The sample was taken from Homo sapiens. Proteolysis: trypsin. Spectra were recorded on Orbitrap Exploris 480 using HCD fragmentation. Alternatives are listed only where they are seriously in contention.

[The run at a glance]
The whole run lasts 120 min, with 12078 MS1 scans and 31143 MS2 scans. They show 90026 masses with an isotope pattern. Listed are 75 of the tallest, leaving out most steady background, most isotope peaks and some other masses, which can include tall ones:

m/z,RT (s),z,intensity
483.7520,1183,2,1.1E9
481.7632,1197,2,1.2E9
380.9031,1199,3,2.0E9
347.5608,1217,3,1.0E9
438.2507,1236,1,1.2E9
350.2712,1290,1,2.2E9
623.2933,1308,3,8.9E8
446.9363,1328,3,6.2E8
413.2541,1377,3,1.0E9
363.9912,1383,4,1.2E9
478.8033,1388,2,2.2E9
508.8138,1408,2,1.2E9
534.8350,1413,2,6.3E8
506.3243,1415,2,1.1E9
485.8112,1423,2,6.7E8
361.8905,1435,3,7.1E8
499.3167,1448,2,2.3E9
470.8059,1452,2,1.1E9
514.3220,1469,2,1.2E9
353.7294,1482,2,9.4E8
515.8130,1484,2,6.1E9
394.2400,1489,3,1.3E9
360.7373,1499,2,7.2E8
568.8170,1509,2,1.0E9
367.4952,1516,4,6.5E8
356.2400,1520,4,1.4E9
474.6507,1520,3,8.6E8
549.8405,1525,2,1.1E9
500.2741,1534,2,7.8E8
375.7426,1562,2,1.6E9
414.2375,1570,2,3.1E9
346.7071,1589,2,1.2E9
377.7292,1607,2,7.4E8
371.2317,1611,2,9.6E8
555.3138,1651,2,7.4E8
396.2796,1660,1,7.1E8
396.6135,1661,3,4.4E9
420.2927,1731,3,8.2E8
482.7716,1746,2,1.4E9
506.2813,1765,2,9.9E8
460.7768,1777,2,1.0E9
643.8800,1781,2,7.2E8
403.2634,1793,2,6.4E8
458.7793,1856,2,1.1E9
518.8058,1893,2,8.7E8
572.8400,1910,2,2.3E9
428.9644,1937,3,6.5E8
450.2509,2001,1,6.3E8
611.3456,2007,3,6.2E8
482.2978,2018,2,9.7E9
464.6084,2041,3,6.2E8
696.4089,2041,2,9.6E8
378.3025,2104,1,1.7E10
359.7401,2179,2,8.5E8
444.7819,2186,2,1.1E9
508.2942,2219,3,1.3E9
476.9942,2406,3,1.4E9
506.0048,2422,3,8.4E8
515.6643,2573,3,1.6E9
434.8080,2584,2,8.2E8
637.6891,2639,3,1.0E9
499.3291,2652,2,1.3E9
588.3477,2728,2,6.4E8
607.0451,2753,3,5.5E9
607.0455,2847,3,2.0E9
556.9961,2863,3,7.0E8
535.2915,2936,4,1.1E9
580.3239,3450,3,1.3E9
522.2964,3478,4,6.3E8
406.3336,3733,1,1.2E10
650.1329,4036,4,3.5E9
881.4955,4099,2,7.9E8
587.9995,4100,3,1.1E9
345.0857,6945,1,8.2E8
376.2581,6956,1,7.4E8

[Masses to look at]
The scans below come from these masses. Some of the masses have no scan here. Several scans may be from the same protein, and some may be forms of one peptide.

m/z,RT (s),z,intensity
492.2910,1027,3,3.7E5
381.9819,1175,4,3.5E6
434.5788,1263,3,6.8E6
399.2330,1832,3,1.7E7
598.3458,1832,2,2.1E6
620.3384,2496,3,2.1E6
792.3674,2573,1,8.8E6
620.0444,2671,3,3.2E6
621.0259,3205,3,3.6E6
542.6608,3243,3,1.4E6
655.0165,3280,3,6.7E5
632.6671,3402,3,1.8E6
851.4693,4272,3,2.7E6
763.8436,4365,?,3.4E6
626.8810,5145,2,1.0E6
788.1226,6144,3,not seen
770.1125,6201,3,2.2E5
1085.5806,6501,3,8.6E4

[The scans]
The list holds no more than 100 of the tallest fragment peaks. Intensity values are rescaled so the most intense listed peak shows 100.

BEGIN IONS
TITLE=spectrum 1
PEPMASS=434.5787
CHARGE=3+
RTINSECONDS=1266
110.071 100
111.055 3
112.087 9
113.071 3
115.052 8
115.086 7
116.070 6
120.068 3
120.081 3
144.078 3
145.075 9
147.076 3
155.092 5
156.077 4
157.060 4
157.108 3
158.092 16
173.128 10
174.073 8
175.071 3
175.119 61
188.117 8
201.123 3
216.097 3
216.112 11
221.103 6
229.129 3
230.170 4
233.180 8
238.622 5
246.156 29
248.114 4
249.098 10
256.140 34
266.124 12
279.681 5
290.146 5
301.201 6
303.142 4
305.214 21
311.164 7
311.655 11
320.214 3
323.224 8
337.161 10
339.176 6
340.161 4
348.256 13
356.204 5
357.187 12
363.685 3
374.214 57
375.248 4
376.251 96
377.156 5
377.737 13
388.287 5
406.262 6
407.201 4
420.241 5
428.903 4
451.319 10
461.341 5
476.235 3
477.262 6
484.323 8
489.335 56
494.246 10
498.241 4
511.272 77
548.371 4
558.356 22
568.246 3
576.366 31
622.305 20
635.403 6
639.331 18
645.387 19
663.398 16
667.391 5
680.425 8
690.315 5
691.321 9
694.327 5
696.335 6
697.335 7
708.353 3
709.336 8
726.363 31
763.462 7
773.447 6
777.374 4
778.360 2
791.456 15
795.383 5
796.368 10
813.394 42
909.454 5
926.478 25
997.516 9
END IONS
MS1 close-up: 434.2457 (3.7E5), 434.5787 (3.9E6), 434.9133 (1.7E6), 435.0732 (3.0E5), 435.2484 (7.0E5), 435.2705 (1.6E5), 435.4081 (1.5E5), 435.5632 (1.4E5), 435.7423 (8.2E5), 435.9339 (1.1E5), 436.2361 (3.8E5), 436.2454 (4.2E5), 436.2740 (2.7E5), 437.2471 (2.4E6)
Peptide matches: {"[TMTpro]-ALSSQHQAR": "99%"}
Peak assignments: 110.07: imm H | 112.09: imm R-17 | 147.08: int(SS-28) | 157.06: int(SS-18) | 157.11: y1-18 | 158.09: y1-17 | 173.13: int(LS-28) | 175.07: int(SS) | 175.12: y1 | 201.12: int(LS) | 216.10: int(SQ) | 229.13: y2-17 | 246.16: y2 | 256.14: y4^2 | 266.12: int(QH) | 305.21: cleaved tag | 311.66: y5-17^2 | 337.16: int(HQA) | 348.26: a1 | 356.20: y3-18 | 357.19: y3-17 | 363.69: y6^2 | 374.21: y3 | 376.25: b1 | 407.20: y7^2 | 428.90: p-17^3 | 461.34: a2 | 489.34: b2 | 494.25: y4-17 | 511.27: y4 | 548.37: a3 | 558.36: b3-18 | 576.37: b3 | 622.31: y5-17 | 635.40: a4 | 639.33: y5 | 645.39: b4-18 | 663.40: b4 | 708.35: y6-18 | 709.34: y6-17 | 726.36: y6 | 763.46: a5 | 773.45: b5-18 | 791.46: b5 | 795.38: y7-18 | 796.37: y7-17 | 813.39: y7 | 909.45: y8-17 | 926.48: y8

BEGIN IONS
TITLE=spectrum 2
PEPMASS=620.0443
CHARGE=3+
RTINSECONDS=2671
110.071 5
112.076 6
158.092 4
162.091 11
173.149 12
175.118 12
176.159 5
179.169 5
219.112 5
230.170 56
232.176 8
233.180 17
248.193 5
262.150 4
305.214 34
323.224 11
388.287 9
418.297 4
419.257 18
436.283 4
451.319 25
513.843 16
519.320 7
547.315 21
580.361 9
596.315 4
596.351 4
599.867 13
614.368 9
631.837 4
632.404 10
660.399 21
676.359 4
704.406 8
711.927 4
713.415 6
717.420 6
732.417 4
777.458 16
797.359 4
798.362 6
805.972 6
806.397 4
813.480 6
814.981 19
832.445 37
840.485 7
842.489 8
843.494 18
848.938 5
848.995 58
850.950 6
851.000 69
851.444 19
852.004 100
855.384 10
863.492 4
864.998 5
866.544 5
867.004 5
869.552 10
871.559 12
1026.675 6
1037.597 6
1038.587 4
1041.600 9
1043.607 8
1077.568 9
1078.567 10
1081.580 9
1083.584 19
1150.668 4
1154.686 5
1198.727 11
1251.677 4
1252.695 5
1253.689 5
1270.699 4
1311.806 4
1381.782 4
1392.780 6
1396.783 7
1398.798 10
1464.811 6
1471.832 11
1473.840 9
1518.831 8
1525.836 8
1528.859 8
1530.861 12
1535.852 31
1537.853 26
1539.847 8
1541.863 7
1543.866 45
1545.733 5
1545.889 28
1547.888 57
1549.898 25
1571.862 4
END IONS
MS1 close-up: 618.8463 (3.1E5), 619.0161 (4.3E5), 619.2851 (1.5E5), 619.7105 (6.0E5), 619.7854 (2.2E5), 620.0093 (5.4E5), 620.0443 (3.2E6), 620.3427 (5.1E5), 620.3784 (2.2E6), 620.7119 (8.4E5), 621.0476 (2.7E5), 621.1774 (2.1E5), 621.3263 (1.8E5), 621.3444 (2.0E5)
Peptide matches: {"[TMTpro]-NQIGDK[TMTpro]E[Methyl]K[TMTpro]": "90%"}
Peak assignments: 305.21: cleaved tag | 419.26: b1 | 451.32: y1 | 513.84: y3^2 | 519.32: a2 | 547.32: b2 | 599.87: y5^2 | 614.37: p-17^3 | 632.40: a3 | 660.40: b3 | 704.41: b7^2 | 711.93: y7-17^2 | 717.42: b4 | 832.45: b5 | 1026.68: y3 | 1198.73: y5 | 1311.81: y6

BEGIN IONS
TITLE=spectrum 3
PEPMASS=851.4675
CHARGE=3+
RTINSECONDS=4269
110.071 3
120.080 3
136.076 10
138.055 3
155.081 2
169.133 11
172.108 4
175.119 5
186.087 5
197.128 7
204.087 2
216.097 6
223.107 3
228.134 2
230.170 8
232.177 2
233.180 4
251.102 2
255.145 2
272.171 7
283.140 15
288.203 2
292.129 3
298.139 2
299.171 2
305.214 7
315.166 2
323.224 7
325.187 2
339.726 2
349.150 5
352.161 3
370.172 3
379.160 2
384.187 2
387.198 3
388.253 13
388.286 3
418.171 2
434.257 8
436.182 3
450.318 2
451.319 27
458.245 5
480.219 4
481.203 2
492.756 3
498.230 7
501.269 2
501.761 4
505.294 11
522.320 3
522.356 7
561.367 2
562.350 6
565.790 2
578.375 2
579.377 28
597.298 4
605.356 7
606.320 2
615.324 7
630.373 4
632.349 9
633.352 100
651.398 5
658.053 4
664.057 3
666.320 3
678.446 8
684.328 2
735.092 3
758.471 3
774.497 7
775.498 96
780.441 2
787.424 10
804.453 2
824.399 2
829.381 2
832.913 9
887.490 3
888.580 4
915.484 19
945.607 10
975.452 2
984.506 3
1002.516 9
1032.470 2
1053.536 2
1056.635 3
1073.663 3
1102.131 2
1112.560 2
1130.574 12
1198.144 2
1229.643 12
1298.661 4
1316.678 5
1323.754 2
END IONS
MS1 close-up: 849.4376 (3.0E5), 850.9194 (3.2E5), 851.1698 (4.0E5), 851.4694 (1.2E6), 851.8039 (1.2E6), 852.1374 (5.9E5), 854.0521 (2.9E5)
Peptide matches: {"[TMTpro]-EAQPGQSQVSYQGLPVQK[TMTpro]": "99%"}
Peak assignments: 136.08: imm Y | 155.08: int(PG) | 169.13: int(PV-28) | 186.09: int(GQ) | 197.13: int(PV) | 216.10: int(QS) | 223.11: int(SY-28) | 228.13: int(QV) | 251.10: int(SY) | 283.14: int(QPG) | 292.13: int(YQ) | 299.17: int(QGL) | 305.21: cleaved tag | 315.17: int(SQV) | 325.19: int(PVQ) | 339.73: y3^2 | 349.15: int(YQG) | 370.17: int(PGQS) | 379.16: int(SYQ) | 388.25: y4^2 | 434.26: b1 | 436.18: int(SYQG) | 451.32: y1 | 498.23: int(PGQSQ) | 505.29: b2 | 561.37: y2-18 | 562.35: y2-17 | 579.38: y2 | 597.30: int(PGQSQV) | 605.36: a3 | 633.35: b3 | 678.45: y3 | 758.47: y4-17 | 775.50: y4 | 787.42: b5 | 887.49: a6 | 888.58: y5 | 915.48: b6 | 945.61: y6 | 984.51: b7-18 | 1002.52: b7 | 1056.64: y7-17 | 1073.66: y7 | 1112.56: b8-18 | 1130.57: b8 | 1229.64: b9 | 1298.66: b10-18 | 1316.68: b10 | 1323.75: y9

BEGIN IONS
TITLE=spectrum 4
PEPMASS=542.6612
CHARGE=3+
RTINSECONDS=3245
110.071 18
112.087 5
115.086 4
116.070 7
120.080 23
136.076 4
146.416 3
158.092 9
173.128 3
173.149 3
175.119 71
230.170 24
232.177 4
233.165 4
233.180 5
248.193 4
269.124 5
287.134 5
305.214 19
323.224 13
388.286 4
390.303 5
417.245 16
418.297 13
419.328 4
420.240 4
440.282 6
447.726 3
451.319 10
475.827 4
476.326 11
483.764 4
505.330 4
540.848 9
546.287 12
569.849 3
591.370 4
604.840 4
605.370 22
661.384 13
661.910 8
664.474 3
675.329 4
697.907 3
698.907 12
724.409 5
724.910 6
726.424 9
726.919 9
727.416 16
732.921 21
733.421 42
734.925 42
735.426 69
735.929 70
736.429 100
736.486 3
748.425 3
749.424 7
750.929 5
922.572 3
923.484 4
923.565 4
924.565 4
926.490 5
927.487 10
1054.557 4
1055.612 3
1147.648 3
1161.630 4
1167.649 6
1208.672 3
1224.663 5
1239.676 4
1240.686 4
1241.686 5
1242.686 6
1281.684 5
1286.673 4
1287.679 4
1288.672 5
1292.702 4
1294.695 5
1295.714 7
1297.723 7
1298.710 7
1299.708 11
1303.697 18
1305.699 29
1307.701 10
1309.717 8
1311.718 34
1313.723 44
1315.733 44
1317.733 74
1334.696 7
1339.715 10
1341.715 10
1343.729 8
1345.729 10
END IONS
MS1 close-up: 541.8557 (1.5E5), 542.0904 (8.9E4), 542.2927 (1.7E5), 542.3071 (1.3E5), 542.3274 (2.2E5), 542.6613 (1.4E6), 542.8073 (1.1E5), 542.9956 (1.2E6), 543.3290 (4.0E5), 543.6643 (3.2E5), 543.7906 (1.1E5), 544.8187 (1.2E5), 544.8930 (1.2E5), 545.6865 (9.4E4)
Peptide matches: unidentified

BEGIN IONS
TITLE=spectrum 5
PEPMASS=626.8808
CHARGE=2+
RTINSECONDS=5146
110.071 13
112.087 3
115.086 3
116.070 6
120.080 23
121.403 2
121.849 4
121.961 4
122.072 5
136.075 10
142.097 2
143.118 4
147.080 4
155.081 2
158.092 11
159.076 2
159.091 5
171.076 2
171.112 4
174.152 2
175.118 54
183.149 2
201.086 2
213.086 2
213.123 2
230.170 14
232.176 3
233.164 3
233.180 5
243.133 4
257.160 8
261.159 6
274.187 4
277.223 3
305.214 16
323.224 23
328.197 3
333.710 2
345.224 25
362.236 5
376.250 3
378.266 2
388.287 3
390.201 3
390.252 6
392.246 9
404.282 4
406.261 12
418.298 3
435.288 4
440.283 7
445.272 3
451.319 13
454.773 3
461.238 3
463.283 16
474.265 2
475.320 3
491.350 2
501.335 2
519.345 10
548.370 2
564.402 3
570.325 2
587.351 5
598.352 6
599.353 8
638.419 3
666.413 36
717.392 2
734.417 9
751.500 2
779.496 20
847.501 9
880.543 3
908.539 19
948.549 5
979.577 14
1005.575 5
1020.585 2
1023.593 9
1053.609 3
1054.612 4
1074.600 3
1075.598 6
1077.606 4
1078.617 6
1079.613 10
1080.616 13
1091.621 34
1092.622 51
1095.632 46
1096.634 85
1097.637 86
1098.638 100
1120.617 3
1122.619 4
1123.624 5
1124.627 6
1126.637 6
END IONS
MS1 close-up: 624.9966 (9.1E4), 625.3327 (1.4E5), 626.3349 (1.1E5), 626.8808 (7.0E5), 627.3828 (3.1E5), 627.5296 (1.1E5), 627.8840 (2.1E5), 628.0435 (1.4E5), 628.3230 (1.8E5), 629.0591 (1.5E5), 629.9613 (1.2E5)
Peptide matches: {"[TMTpro]-TLFLEAVR": "99%"}
Peak assignments: 112.09: imm R-17 | 120.08: imm F | 158.09: y1-17 | 175.12: y1 | 257.16: y2-17 | 274.19: y2 | 305.21: cleaved tag | 328.20: y3-17 | 345.22: y3 | 378.27: a1 | 390.20: int(FLE) | 406.26: b1 | 461.24: int(FLEA) | 474.27: y4 | 491.35: a2 | 501.34: b2-18 | 519.35: b2 | 570.33: y5-17 | 587.35: y5 | 638.42: a3 | 666.41: b3 | 717.39: y6-17 | 734.42: y6 | 751.50: a4 | 779.50: b4 | 847.50: y7 | 880.54: a5 | 908.54: b5 | 979.58: b6

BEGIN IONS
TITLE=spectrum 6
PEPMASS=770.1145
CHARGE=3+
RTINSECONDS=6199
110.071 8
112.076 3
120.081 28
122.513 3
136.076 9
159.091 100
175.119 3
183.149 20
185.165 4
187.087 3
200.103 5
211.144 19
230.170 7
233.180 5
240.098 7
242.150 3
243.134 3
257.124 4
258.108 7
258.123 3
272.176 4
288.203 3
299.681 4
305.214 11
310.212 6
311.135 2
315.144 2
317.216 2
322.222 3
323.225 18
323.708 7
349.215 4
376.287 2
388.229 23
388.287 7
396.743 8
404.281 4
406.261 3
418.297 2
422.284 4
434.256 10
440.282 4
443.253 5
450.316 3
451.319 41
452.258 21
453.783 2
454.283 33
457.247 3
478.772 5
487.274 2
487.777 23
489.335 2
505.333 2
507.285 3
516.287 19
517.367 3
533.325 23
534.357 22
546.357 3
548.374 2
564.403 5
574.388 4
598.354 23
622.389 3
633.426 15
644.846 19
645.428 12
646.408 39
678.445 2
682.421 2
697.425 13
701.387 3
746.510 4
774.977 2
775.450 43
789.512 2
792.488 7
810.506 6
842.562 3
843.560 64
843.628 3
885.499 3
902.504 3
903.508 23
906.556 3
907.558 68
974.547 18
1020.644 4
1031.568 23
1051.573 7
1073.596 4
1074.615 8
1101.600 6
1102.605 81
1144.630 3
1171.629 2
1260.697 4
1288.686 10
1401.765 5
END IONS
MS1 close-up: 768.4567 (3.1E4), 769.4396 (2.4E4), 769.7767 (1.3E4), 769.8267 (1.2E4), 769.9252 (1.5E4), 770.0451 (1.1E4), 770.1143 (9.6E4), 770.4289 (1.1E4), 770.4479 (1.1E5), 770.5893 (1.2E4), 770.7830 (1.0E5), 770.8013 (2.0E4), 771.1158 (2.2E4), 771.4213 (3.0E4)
Peptide matches: {"[TMTpro]-EVLEQAGAWIPLVM[Oxidation]K[TMTpro]": "99%"}
Peak assignments: 159.09: imm W | 183.15: int(IP-28) | 200.10: int(QA) | 211.14: int(IP) | 240.10: int(EQ-18) | 243.13: int(LE) | 257.12: int(QAG) | 258.11: int(EQ) | 258.12: int(AW) | 299.68: y2^2 | 305.21: cleaved tag | 310.21: int(PLV) | 315.14: int(GAW) | 317.22: y3-64^2 | 349.22: y3^2 | 406.26: a1 | 422.28: y5-64^2 | 434.26: b1 | 451.32: y1 | 454.28: y5^2 | 457.25: int(PLVM[Oxidation]) | 505.33: a2 | 533.33: b2 | 534.36: y2-64 | 598.35: y2 | 633.43: y3-64 | 646.41: b3 | 697.43: y3 | 746.51: y4-64 | 775.45: b4 | 810.51: y4 | 843.56: y5-64 | 885.50: b5-18 | 903.51: b5 | 907.56: y5 | 974.55: b6 | 1020.64: y6 | 1031.57: b7 | 1074.62: a8 | 1102.61: b8 | 1260.70: a9 | 1288.69: b9 | 1401.77: b10

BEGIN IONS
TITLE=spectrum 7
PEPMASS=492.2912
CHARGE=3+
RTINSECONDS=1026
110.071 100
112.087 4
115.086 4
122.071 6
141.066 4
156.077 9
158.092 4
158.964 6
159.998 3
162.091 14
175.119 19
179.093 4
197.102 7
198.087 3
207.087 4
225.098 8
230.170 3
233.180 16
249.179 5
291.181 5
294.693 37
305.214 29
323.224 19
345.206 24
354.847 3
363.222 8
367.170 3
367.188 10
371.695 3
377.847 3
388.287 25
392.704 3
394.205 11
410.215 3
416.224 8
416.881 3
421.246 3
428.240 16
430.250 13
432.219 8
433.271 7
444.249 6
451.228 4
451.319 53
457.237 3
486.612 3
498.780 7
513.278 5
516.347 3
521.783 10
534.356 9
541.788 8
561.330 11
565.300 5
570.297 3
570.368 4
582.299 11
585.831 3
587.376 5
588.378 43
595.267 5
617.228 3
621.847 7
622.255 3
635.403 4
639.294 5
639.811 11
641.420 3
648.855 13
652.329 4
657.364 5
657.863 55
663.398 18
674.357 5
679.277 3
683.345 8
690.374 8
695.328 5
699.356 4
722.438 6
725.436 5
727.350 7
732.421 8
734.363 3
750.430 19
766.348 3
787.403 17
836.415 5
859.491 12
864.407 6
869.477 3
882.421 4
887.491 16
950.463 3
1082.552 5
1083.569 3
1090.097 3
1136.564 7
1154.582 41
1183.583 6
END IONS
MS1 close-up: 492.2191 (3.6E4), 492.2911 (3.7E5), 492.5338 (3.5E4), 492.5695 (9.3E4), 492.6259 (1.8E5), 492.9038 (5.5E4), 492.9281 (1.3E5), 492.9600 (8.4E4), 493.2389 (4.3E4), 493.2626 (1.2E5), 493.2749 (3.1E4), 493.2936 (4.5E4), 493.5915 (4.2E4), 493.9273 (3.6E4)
Peptide matches: {"[TMTpro]-KTESHHK[TMTpro]": "65%", "K[TMTpro]TESHHK[TMTpro]": "10%"}
Peak assignments (first sequence): 110.07: imm H | 294.69: y2^2 | 305.21: cleaved tag | 363.22: y3^2 | 444.25: b5^2 | 451.32: y1 | 486.61: p-17^3 | 516.35: b2-18 | 521.78: y6^2 | 534.36: b2 | 570.37: y2-18 | 588.38: y2 | 635.40: a3 | 663.40: b3 | 722.44: a4 | 725.44: y3 | 732.42: b4-18 | 750.43: b4 | 859.49: a5 | 869.48: b5-18 | 887.49: b5

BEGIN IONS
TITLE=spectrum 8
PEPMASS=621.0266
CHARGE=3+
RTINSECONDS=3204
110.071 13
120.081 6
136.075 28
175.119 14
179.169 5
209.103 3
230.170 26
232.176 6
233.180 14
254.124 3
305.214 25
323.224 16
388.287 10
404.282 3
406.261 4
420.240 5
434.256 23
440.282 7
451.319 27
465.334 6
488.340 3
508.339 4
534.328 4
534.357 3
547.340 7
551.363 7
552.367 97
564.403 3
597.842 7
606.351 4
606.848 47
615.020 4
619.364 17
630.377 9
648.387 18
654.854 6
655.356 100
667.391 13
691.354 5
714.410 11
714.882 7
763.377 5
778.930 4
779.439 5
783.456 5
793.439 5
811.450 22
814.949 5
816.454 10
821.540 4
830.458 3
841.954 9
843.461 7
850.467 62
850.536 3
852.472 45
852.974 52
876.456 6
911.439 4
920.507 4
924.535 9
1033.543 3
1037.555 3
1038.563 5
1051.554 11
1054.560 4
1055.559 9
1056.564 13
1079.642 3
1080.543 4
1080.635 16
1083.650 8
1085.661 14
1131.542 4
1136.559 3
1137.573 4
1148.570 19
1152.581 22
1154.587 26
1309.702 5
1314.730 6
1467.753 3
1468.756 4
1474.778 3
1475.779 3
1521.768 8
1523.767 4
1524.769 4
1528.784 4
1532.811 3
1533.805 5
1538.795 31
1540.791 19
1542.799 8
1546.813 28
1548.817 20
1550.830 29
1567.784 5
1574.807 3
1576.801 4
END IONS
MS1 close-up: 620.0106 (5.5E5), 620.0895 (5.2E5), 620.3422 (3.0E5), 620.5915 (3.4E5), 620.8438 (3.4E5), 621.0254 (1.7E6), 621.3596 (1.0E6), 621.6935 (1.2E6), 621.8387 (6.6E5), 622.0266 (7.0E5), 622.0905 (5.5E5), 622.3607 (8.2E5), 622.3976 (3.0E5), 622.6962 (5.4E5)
Peptide matches: {"[TMTpro]-EITYINRDTK[TMTpro]": "99%"}
Peak assignments: 136.08: imm Y | 305.21: cleaved tag | 406.26: a1 | 434.26: b1 | 451.32: y1 | 534.36: y2-18 | 547.34: b2 | 552.37: y2 | 597.84: b7^2 | 615.02: p-18^3 | 630.38: b3-18 | 648.39: b3 | 655.36: b8^2 | 667.39: y3 | 714.41: y9^2 | 783.46: a4 | 793.44: b4-18 | 811.45: b4 | 920.51: y5-17 | 924.54: b5 | 1309.70: b8 | 1314.73: y8

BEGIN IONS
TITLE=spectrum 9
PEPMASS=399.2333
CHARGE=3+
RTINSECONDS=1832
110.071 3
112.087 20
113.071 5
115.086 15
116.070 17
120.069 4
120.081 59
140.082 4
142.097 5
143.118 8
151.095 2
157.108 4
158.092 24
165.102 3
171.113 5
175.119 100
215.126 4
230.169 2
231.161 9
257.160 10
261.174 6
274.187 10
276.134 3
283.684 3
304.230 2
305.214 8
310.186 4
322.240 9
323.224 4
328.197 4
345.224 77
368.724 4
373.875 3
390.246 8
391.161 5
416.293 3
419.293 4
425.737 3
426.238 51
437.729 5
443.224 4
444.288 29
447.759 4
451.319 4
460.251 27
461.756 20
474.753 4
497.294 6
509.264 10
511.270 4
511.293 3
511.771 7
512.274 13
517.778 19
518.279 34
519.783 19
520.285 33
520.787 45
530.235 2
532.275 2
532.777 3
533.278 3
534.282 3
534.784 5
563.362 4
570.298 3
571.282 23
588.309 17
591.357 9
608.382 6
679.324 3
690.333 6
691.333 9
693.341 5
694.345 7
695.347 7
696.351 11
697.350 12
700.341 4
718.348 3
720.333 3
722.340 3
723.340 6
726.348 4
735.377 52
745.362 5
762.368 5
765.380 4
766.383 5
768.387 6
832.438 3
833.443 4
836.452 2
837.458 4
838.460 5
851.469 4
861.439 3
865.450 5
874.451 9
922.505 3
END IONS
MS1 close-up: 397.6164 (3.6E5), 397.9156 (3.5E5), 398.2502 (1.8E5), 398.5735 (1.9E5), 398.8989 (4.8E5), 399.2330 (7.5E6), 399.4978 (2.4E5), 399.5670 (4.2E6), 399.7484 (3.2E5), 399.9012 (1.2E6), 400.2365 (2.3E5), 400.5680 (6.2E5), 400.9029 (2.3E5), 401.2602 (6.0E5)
Peptide matches: {"[TMTpro]-RFQDAVR": "99%"}
Peak assignments: 112.09: imm R-17 | 120.08: imm F | 143.12: int(AV-28) | 157.11: y1-18 | 158.09: y1-17 | 171.11: int(AV) | 175.12: y1 | 231.16: b1^2 | 257.16: y2-17 | 274.19: y2 | 276.13: int(FQ) | 305.21: cleaved tag | 328.20: y3-17 | 345.22: y3 | 368.72: b3^2 | 391.16: int(FQD) | 426.24: b4^2 | 443.22: y4-17 | 460.25: y4 | 461.76: b5^2 | 511.29: b6^2 | 570.30: y5-18 | 571.28: y5-17 | 588.31: y5 | 591.36: b2-17 | 608.38: b2 | 718.35: y6-17 | 735.38: y6 | 851.47: b4 | 922.51: b5

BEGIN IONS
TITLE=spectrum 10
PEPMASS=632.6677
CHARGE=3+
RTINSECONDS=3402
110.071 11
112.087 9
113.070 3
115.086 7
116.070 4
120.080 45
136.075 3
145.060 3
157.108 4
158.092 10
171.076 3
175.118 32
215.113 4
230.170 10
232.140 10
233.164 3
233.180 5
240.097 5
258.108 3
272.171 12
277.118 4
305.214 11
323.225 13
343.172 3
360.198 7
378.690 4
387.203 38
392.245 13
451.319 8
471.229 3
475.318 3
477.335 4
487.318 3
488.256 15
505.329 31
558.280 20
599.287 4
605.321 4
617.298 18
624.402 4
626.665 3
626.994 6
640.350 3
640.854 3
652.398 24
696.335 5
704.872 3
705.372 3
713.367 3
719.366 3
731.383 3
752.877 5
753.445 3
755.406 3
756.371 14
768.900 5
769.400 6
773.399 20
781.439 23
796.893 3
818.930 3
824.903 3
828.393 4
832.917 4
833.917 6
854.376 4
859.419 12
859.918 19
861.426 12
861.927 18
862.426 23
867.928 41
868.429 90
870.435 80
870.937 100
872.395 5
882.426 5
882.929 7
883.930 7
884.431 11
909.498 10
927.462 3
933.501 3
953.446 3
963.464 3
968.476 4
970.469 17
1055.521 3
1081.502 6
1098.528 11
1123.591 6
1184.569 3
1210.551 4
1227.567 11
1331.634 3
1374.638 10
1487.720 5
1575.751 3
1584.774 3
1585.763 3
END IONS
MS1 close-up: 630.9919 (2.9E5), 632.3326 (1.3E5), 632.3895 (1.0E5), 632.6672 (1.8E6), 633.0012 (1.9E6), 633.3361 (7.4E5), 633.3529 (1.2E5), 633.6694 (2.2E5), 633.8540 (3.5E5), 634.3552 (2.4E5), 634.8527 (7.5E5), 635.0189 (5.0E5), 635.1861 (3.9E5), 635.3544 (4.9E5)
Peptide matches: {"[TMTpro]-SLFEQVDREQQGR": "99%"}
Peak assignments: 112.09: imm R-17 | 120.08: imm F | 157.11: y1-18 | 158.09: y1-17 | 175.12: y1 | 215.11: y2-17 | 232.14: y2 | 240.10: int(EQ-18) | 258.11: int(EQ) | 277.12: int(FE) | 305.21: cleaved tag | 343.17: y3-17 | 360.20: y3 | 378.69: y6-17^2 | 387.20: y6^2 | 392.25: b1 | 471.23: y4-17 | 477.34: a2 | 487.32: b2-18 | 488.26: y4 | 505.33: b2 | 558.28: y9^2 | 599.29: y5-18 | 617.30: y5 | 624.40: a3 | 626.67: p-18^3 | 626.99: p-17^3 | 640.35: b8^2 | 640.85: b8^2 iso1 | 652.40: b3 | 696.34: y11^2 | 704.87: b9^2 | 705.37: b9^2 iso1 | 752.88: y12^2 | 753.45: a4 | 756.37: y6-17 | 768.90: b10^2 | 769.40: b10^2 iso1 | 773.40: y6 | 781.44: b4 | 909.50: b5 | 970.47: y8-17 | 1098.53: y9-17 | 1123.59: b7 | 1227.57: y10-17 | 1374.64: y11-17 | 1487.72: y12-17

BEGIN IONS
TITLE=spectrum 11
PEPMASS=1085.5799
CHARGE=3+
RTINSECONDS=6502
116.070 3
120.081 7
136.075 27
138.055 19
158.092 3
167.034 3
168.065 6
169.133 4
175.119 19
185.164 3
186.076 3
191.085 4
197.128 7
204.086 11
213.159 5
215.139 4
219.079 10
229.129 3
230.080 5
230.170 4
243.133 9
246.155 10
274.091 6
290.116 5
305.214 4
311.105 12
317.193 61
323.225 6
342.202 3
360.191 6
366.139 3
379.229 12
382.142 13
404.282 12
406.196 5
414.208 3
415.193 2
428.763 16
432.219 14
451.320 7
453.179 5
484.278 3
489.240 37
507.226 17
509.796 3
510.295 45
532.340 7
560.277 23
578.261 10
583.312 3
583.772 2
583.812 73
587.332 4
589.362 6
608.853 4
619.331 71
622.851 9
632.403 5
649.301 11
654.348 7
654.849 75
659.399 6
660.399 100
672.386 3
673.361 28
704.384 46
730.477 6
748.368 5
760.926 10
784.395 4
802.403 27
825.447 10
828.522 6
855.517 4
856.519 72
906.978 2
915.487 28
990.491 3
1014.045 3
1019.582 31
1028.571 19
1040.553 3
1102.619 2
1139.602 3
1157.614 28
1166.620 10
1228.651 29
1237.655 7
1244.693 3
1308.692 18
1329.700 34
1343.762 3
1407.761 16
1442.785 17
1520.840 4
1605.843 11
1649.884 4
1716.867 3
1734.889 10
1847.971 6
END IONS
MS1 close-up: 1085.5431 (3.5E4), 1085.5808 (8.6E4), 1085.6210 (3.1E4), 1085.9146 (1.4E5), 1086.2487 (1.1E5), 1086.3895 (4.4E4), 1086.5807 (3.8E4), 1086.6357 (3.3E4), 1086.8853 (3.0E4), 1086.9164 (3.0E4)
Peptide matches: {"[TMTpro]-VGAGAPVYM[Oxidation]AAVLEYLTAEILELAGN[Deamidated]AAR": "99%"}
Peak assignments: 136.08: imm Y | 158.09: y1-17 | 169.13: int(PV-28) | 175.12: y1 | 185.16: int(VL-28) | 191.09: int(M[Oxidation]A-28) | 197.13: int(PV) | 213.16: int(VL) | 215.14: int(LT) | 219.08: int(M[Oxidation]A) | 229.13: y2-17 | 243.13: int(LE) | 246.16: y2 | 290.12: int(M[Oxidation]AA) | 305.21: cleaved tag | 311.11: int(YM[Oxidation]) | 317.19: y3 | 342.20: int(VLE) | 360.19: int(PVY) | 382.14: int(YM[Oxidation]A) | 404.28: b1 | 406.20: int(LEY) | 414.21: y4-18 | 415.19: y4-17 | 432.22: y4 | 453.18: int(YM[Oxidation]AA) | 489.24: y5 | 507.23: int(PVYM[Oxidation]) | 532.34: b3 | 560.28: y6 | 578.26: int(PVYM[Oxidation]A) | 589.36: b4 | 632.40: a5 | 649.30: int(PVYM[Oxidation]AA) | 660.40: b5 | 673.36: y7 | 784.40: y8-18 | 802.40: y8 | 828.52: a7 | 856.52: b7 | 915.49: y9 | 1019.58: b8 | 1028.57: y10 | 1102.62: b9-64 | 1139.60: y11-18 | 1157.61: y11 | 1166.62: b9 | 1228.65: y12 | 1237.66: b10 | 1244.69: b11-64 | 1308.69: b11 | 1329.70: y13 | 1343.76: b12-64 | 1407.76: b12 | 1442.79: y14 | 1520.84: b13 | 1605.84: y15 | 1649.88: b14 | 1716.87: y16-18 | 1734.89: y16 | 1847.97: y17

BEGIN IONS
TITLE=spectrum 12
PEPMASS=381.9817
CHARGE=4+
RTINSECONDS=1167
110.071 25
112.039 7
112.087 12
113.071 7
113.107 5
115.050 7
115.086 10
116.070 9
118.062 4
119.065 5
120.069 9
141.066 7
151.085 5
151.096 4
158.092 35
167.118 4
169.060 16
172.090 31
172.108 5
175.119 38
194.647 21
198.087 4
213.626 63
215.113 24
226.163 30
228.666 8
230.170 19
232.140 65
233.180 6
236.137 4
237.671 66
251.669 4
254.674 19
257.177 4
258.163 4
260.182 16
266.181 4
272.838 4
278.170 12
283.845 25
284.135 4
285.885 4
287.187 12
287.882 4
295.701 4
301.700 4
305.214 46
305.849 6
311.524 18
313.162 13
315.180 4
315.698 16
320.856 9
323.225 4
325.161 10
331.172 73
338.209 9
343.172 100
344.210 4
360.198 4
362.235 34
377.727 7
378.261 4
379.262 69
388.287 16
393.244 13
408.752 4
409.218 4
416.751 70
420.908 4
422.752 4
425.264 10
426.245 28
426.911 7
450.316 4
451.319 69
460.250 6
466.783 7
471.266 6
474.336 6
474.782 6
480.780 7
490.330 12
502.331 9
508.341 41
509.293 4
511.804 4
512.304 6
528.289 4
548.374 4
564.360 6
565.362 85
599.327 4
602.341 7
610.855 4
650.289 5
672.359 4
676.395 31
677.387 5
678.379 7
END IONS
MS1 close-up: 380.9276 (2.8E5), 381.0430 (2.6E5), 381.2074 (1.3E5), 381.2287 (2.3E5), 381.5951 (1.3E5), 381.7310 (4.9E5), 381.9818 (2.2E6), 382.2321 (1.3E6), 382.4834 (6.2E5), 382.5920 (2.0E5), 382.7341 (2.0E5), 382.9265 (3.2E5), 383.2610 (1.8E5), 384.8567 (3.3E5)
Peptide matches: {"[Acetyl]-SGRGK[TMTpro]QGGK[TMTpro]": "85%"}
Peak assignments: 112.09: imm R-17 | 169.06: b2-18 | 172.09: b3^2 | 226.16: y1^2 | 254.67: y2^2 | 278.17: b5^3 | 305.21: cleaved tag | 315.18: a3 | 320.86: b6^3 | 325.16: b3-18 | 343.17: b3 | 377.73: p-17^4 | 416.75: b5^2 | 451.32: y1 | 480.78: b6^2 | 490.33: y2-18 | 508.34: y2 | 509.29: b7^2 | 565.36: y3 | 676.40: y4-17

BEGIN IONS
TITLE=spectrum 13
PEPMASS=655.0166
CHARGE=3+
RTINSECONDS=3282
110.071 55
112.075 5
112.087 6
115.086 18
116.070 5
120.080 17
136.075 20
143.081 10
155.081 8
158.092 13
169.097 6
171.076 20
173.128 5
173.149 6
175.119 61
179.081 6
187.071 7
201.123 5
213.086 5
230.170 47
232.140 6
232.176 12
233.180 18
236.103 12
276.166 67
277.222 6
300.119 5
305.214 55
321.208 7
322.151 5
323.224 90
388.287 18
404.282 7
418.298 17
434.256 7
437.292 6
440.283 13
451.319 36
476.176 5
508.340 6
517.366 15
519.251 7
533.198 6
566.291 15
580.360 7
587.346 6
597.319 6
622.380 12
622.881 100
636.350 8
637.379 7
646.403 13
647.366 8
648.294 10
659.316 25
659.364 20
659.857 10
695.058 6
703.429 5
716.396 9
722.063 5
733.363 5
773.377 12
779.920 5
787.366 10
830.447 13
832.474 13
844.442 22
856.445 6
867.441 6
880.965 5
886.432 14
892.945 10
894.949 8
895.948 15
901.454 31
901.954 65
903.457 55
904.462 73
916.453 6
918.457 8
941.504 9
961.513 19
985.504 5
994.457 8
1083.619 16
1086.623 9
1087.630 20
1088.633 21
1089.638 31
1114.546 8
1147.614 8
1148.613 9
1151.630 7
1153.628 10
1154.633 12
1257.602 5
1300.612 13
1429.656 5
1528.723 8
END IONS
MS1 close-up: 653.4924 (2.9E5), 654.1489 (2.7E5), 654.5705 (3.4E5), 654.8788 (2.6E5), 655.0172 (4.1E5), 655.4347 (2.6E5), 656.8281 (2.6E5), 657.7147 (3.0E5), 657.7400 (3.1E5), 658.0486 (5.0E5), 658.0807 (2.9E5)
Peptide matches: {"[TMTpro]-LVEGEEVVRENETR": "99%"}
Peak assignments: 112.09: imm R-17 | 158.09: y1-17 | 175.12: y1 | 276.17: y2 | 305.21: cleaved tag | 418.30: b1 | 517.37: b2 | 519.25: y4 | 566.29: y9^2 | 646.40: b3 | 648.29: y5 | 659.32: y11^2 | 703.43: b4 | 773.38: y13^2 | 779.92: b11^2 | 787.37: y6-17 | 832.47: b5 | 844.44: b12^2 | 886.43: y7-17 | 903.46: y7 | 961.51: b6 | 985.50: y8-17 | 1114.55: y9-17 | 1300.61: y11-17 | 1429.66: y12-17 | 1528.72: y13-17

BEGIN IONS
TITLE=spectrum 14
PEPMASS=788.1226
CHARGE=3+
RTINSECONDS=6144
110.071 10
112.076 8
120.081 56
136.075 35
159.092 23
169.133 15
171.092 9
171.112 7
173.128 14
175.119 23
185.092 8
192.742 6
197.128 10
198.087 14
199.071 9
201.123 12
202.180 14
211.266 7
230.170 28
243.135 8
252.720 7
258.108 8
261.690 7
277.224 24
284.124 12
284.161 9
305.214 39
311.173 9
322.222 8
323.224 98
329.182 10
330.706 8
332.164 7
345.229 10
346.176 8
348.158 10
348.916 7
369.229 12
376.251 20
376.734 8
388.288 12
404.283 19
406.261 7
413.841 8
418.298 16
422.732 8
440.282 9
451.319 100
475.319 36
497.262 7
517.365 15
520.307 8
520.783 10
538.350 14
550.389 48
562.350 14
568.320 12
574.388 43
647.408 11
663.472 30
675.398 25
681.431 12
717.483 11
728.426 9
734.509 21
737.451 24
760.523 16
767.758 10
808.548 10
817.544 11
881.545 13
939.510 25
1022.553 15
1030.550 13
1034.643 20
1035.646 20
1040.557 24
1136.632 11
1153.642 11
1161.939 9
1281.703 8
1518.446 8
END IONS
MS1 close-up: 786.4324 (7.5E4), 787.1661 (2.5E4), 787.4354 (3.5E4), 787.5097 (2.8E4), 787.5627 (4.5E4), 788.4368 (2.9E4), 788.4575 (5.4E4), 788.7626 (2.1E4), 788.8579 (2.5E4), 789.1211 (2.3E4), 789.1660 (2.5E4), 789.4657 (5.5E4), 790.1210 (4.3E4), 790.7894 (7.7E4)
Peptide matches: {"[TMTpro]-AVVYSN[Deamidated]TIQSIM[Oxidation]AIVK[TMTpro]": "98%"}
Peak assignments: 136.08: imm Y | 305.21: cleaved tag | 311.17: int(IQS-18) | 329.18: int(IQS) | 332.16: int(IM[Oxidation]A) | 348.16: int(SIM[Oxidation]) | 376.25: b1 | 451.32: y1 | 475.32: b2 | 550.39: y2 | 574.39: b3 | 663.47: y3 | 717.48: y4-17 | 734.51: y4 | 737.45: b4 | 817.54: y5-64 | 881.55: y5 | 939.51: b6 | 1022.55: b7-18 | 1040.56: b7 | 1153.64: b8 | 1281.70: b9

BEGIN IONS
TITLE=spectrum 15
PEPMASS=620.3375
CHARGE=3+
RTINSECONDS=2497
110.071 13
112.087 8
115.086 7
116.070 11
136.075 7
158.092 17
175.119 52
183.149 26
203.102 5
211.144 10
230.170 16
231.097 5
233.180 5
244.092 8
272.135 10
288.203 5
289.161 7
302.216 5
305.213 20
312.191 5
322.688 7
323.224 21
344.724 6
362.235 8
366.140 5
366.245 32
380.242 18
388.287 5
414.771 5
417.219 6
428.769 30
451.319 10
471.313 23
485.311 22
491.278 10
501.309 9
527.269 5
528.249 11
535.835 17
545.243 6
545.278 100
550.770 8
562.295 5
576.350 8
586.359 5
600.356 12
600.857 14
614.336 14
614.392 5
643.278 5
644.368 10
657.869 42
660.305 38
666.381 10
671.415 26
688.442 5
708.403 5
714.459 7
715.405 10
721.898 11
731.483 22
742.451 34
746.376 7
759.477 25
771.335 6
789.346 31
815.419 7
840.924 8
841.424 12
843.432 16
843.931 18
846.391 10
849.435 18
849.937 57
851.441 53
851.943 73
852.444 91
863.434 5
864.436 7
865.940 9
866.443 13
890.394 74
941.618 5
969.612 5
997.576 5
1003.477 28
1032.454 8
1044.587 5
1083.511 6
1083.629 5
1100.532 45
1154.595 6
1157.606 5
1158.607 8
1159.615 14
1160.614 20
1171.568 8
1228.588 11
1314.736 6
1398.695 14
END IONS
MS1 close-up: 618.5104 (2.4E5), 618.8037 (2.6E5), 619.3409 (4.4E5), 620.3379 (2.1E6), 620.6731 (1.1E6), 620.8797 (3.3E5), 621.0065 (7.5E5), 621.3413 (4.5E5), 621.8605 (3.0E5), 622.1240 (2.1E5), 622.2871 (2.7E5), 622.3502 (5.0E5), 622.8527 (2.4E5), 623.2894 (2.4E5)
Peptide matches: {"[TMTpro]-RGLGAPLTEDQQNR": "99%"}
Peak assignments: 112.09: imm R-17 | 158.09: y1-17 | 175.12: y1 | 183.15: int(PL-28) | 203.10: int(TE-28) | 211.14: int(PL) | 231.10: int(TE) | 244.09: int(DQ) | 272.14: y2-17 | 289.16: y2 | 305.21: cleaved tag | 312.19: int(PLT) | 344.72: b4^2 | 380.24: b5^2 | 417.22: y3 | 428.77: b6^2 | 485.31: b7^2 | 501.31: b2-17 | 527.27: y4-18 | 528.25: y4-17 | 535.84: b8^2 | 545.28: y4 | 550.77: y9^2 | 600.36: b9^2 | 600.86: b9^2 iso1 | 614.34: p-18^3 | 614.39: b3-17 | 643.28: y5-17 | 657.87: b10^2 | 660.31: y5 | 671.42: b4-17 | 688.44: b4 | 721.90: b11^2 | 731.48: a5 | 742.45: b5-17 | 759.48: b5 | 771.34: y6-18 | 789.35: y6 | 890.39: y7 | 941.62: a7 | 969.61: b7 | 1003.48: y8 | 1083.51: y9-17 | 1100.53: y9 | 1171.57: y10 | 1228.59: y11 | 1314.74: b10 | 1398.70: y13

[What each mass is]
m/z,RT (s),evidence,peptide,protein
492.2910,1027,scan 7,[TMTpro]-KTESHHK[TMTpro] (uncertain),"H2AC18 (or a close relative), if the peptide is right"
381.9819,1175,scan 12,[Acetyl]-SGRGK[TMTpro]QGGK[TMTpro],H2AC18 (or a close relative)
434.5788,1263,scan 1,[TMTpro]-ALSSQHQAR,HSPA5
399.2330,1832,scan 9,[TMTpro]-RFQDAVR,PFKP
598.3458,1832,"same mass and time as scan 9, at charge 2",[TMTpro]-RFQDAVR,PFKP
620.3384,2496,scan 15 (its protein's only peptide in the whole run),[TMTpro]-RGLGAPLTEDQQNR,TRIOBP (rests on one peptide)
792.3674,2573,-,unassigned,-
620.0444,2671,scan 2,[TMTpro]-NQIGDK[TMTpro]E[Methyl]K[TMTpro],HSPA5
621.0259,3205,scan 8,[TMTpro]-EITYINRDTK[TMTpro],SFRP2
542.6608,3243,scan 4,unassigned,-
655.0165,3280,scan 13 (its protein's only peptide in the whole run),[TMTpro]-LVEGEEVVRENETR,MX2 (rests on one peptide)
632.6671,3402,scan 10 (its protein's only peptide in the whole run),[TMTpro]-SLFEQVDREQQGR,DHRS1 (rests on one peptide)
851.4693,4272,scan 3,[TMTpro]-EAQPGQSQVSYQGLPVQK[TMTpro],LTBP1
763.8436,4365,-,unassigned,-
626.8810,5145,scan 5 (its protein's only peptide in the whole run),[TMTpro]-TLFLEAVR,DIAPH2 (rests on one peptide)
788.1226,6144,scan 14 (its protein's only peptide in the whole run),[TMTpro]-AVVYSN[Deamidated]TIQSIM[Oxidation]AIVK[TMTpro],GNAI2 (rests on one peptide)
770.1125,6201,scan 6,[TMTpro]-EVLEQAGAWIPLVM[Oxidation]K[TMTpro],SFRP2
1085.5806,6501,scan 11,[TMTpro]-VGAGAPVYM[Oxidation]AAVLEYLTAEILELAGN[Deamidated]AAR,H2AC18 (or a close relative)

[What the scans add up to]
- Scans 1 and 2: 2 peptides of Endoplasmic reticulum chaperone BiP (HSPA5, P11021). These scans cover residues 298-306 and 574-581 of its 654 residues.
- Scans 6 and 8: 2 peptides of Secreted frizzled-related protein 2 (SFRP2, Q96HF1). These scans cover residues 71-85 and 202-211 of its 295 residues.
- Scans 11 and 12: 2 peptides of Histone H2A type 2-A (H2AC18, Q6FI13). These scans cover residues 2-10 and 44-72 of its 130 residues. Each could also come from a close relative. Scan 7 may belong here too.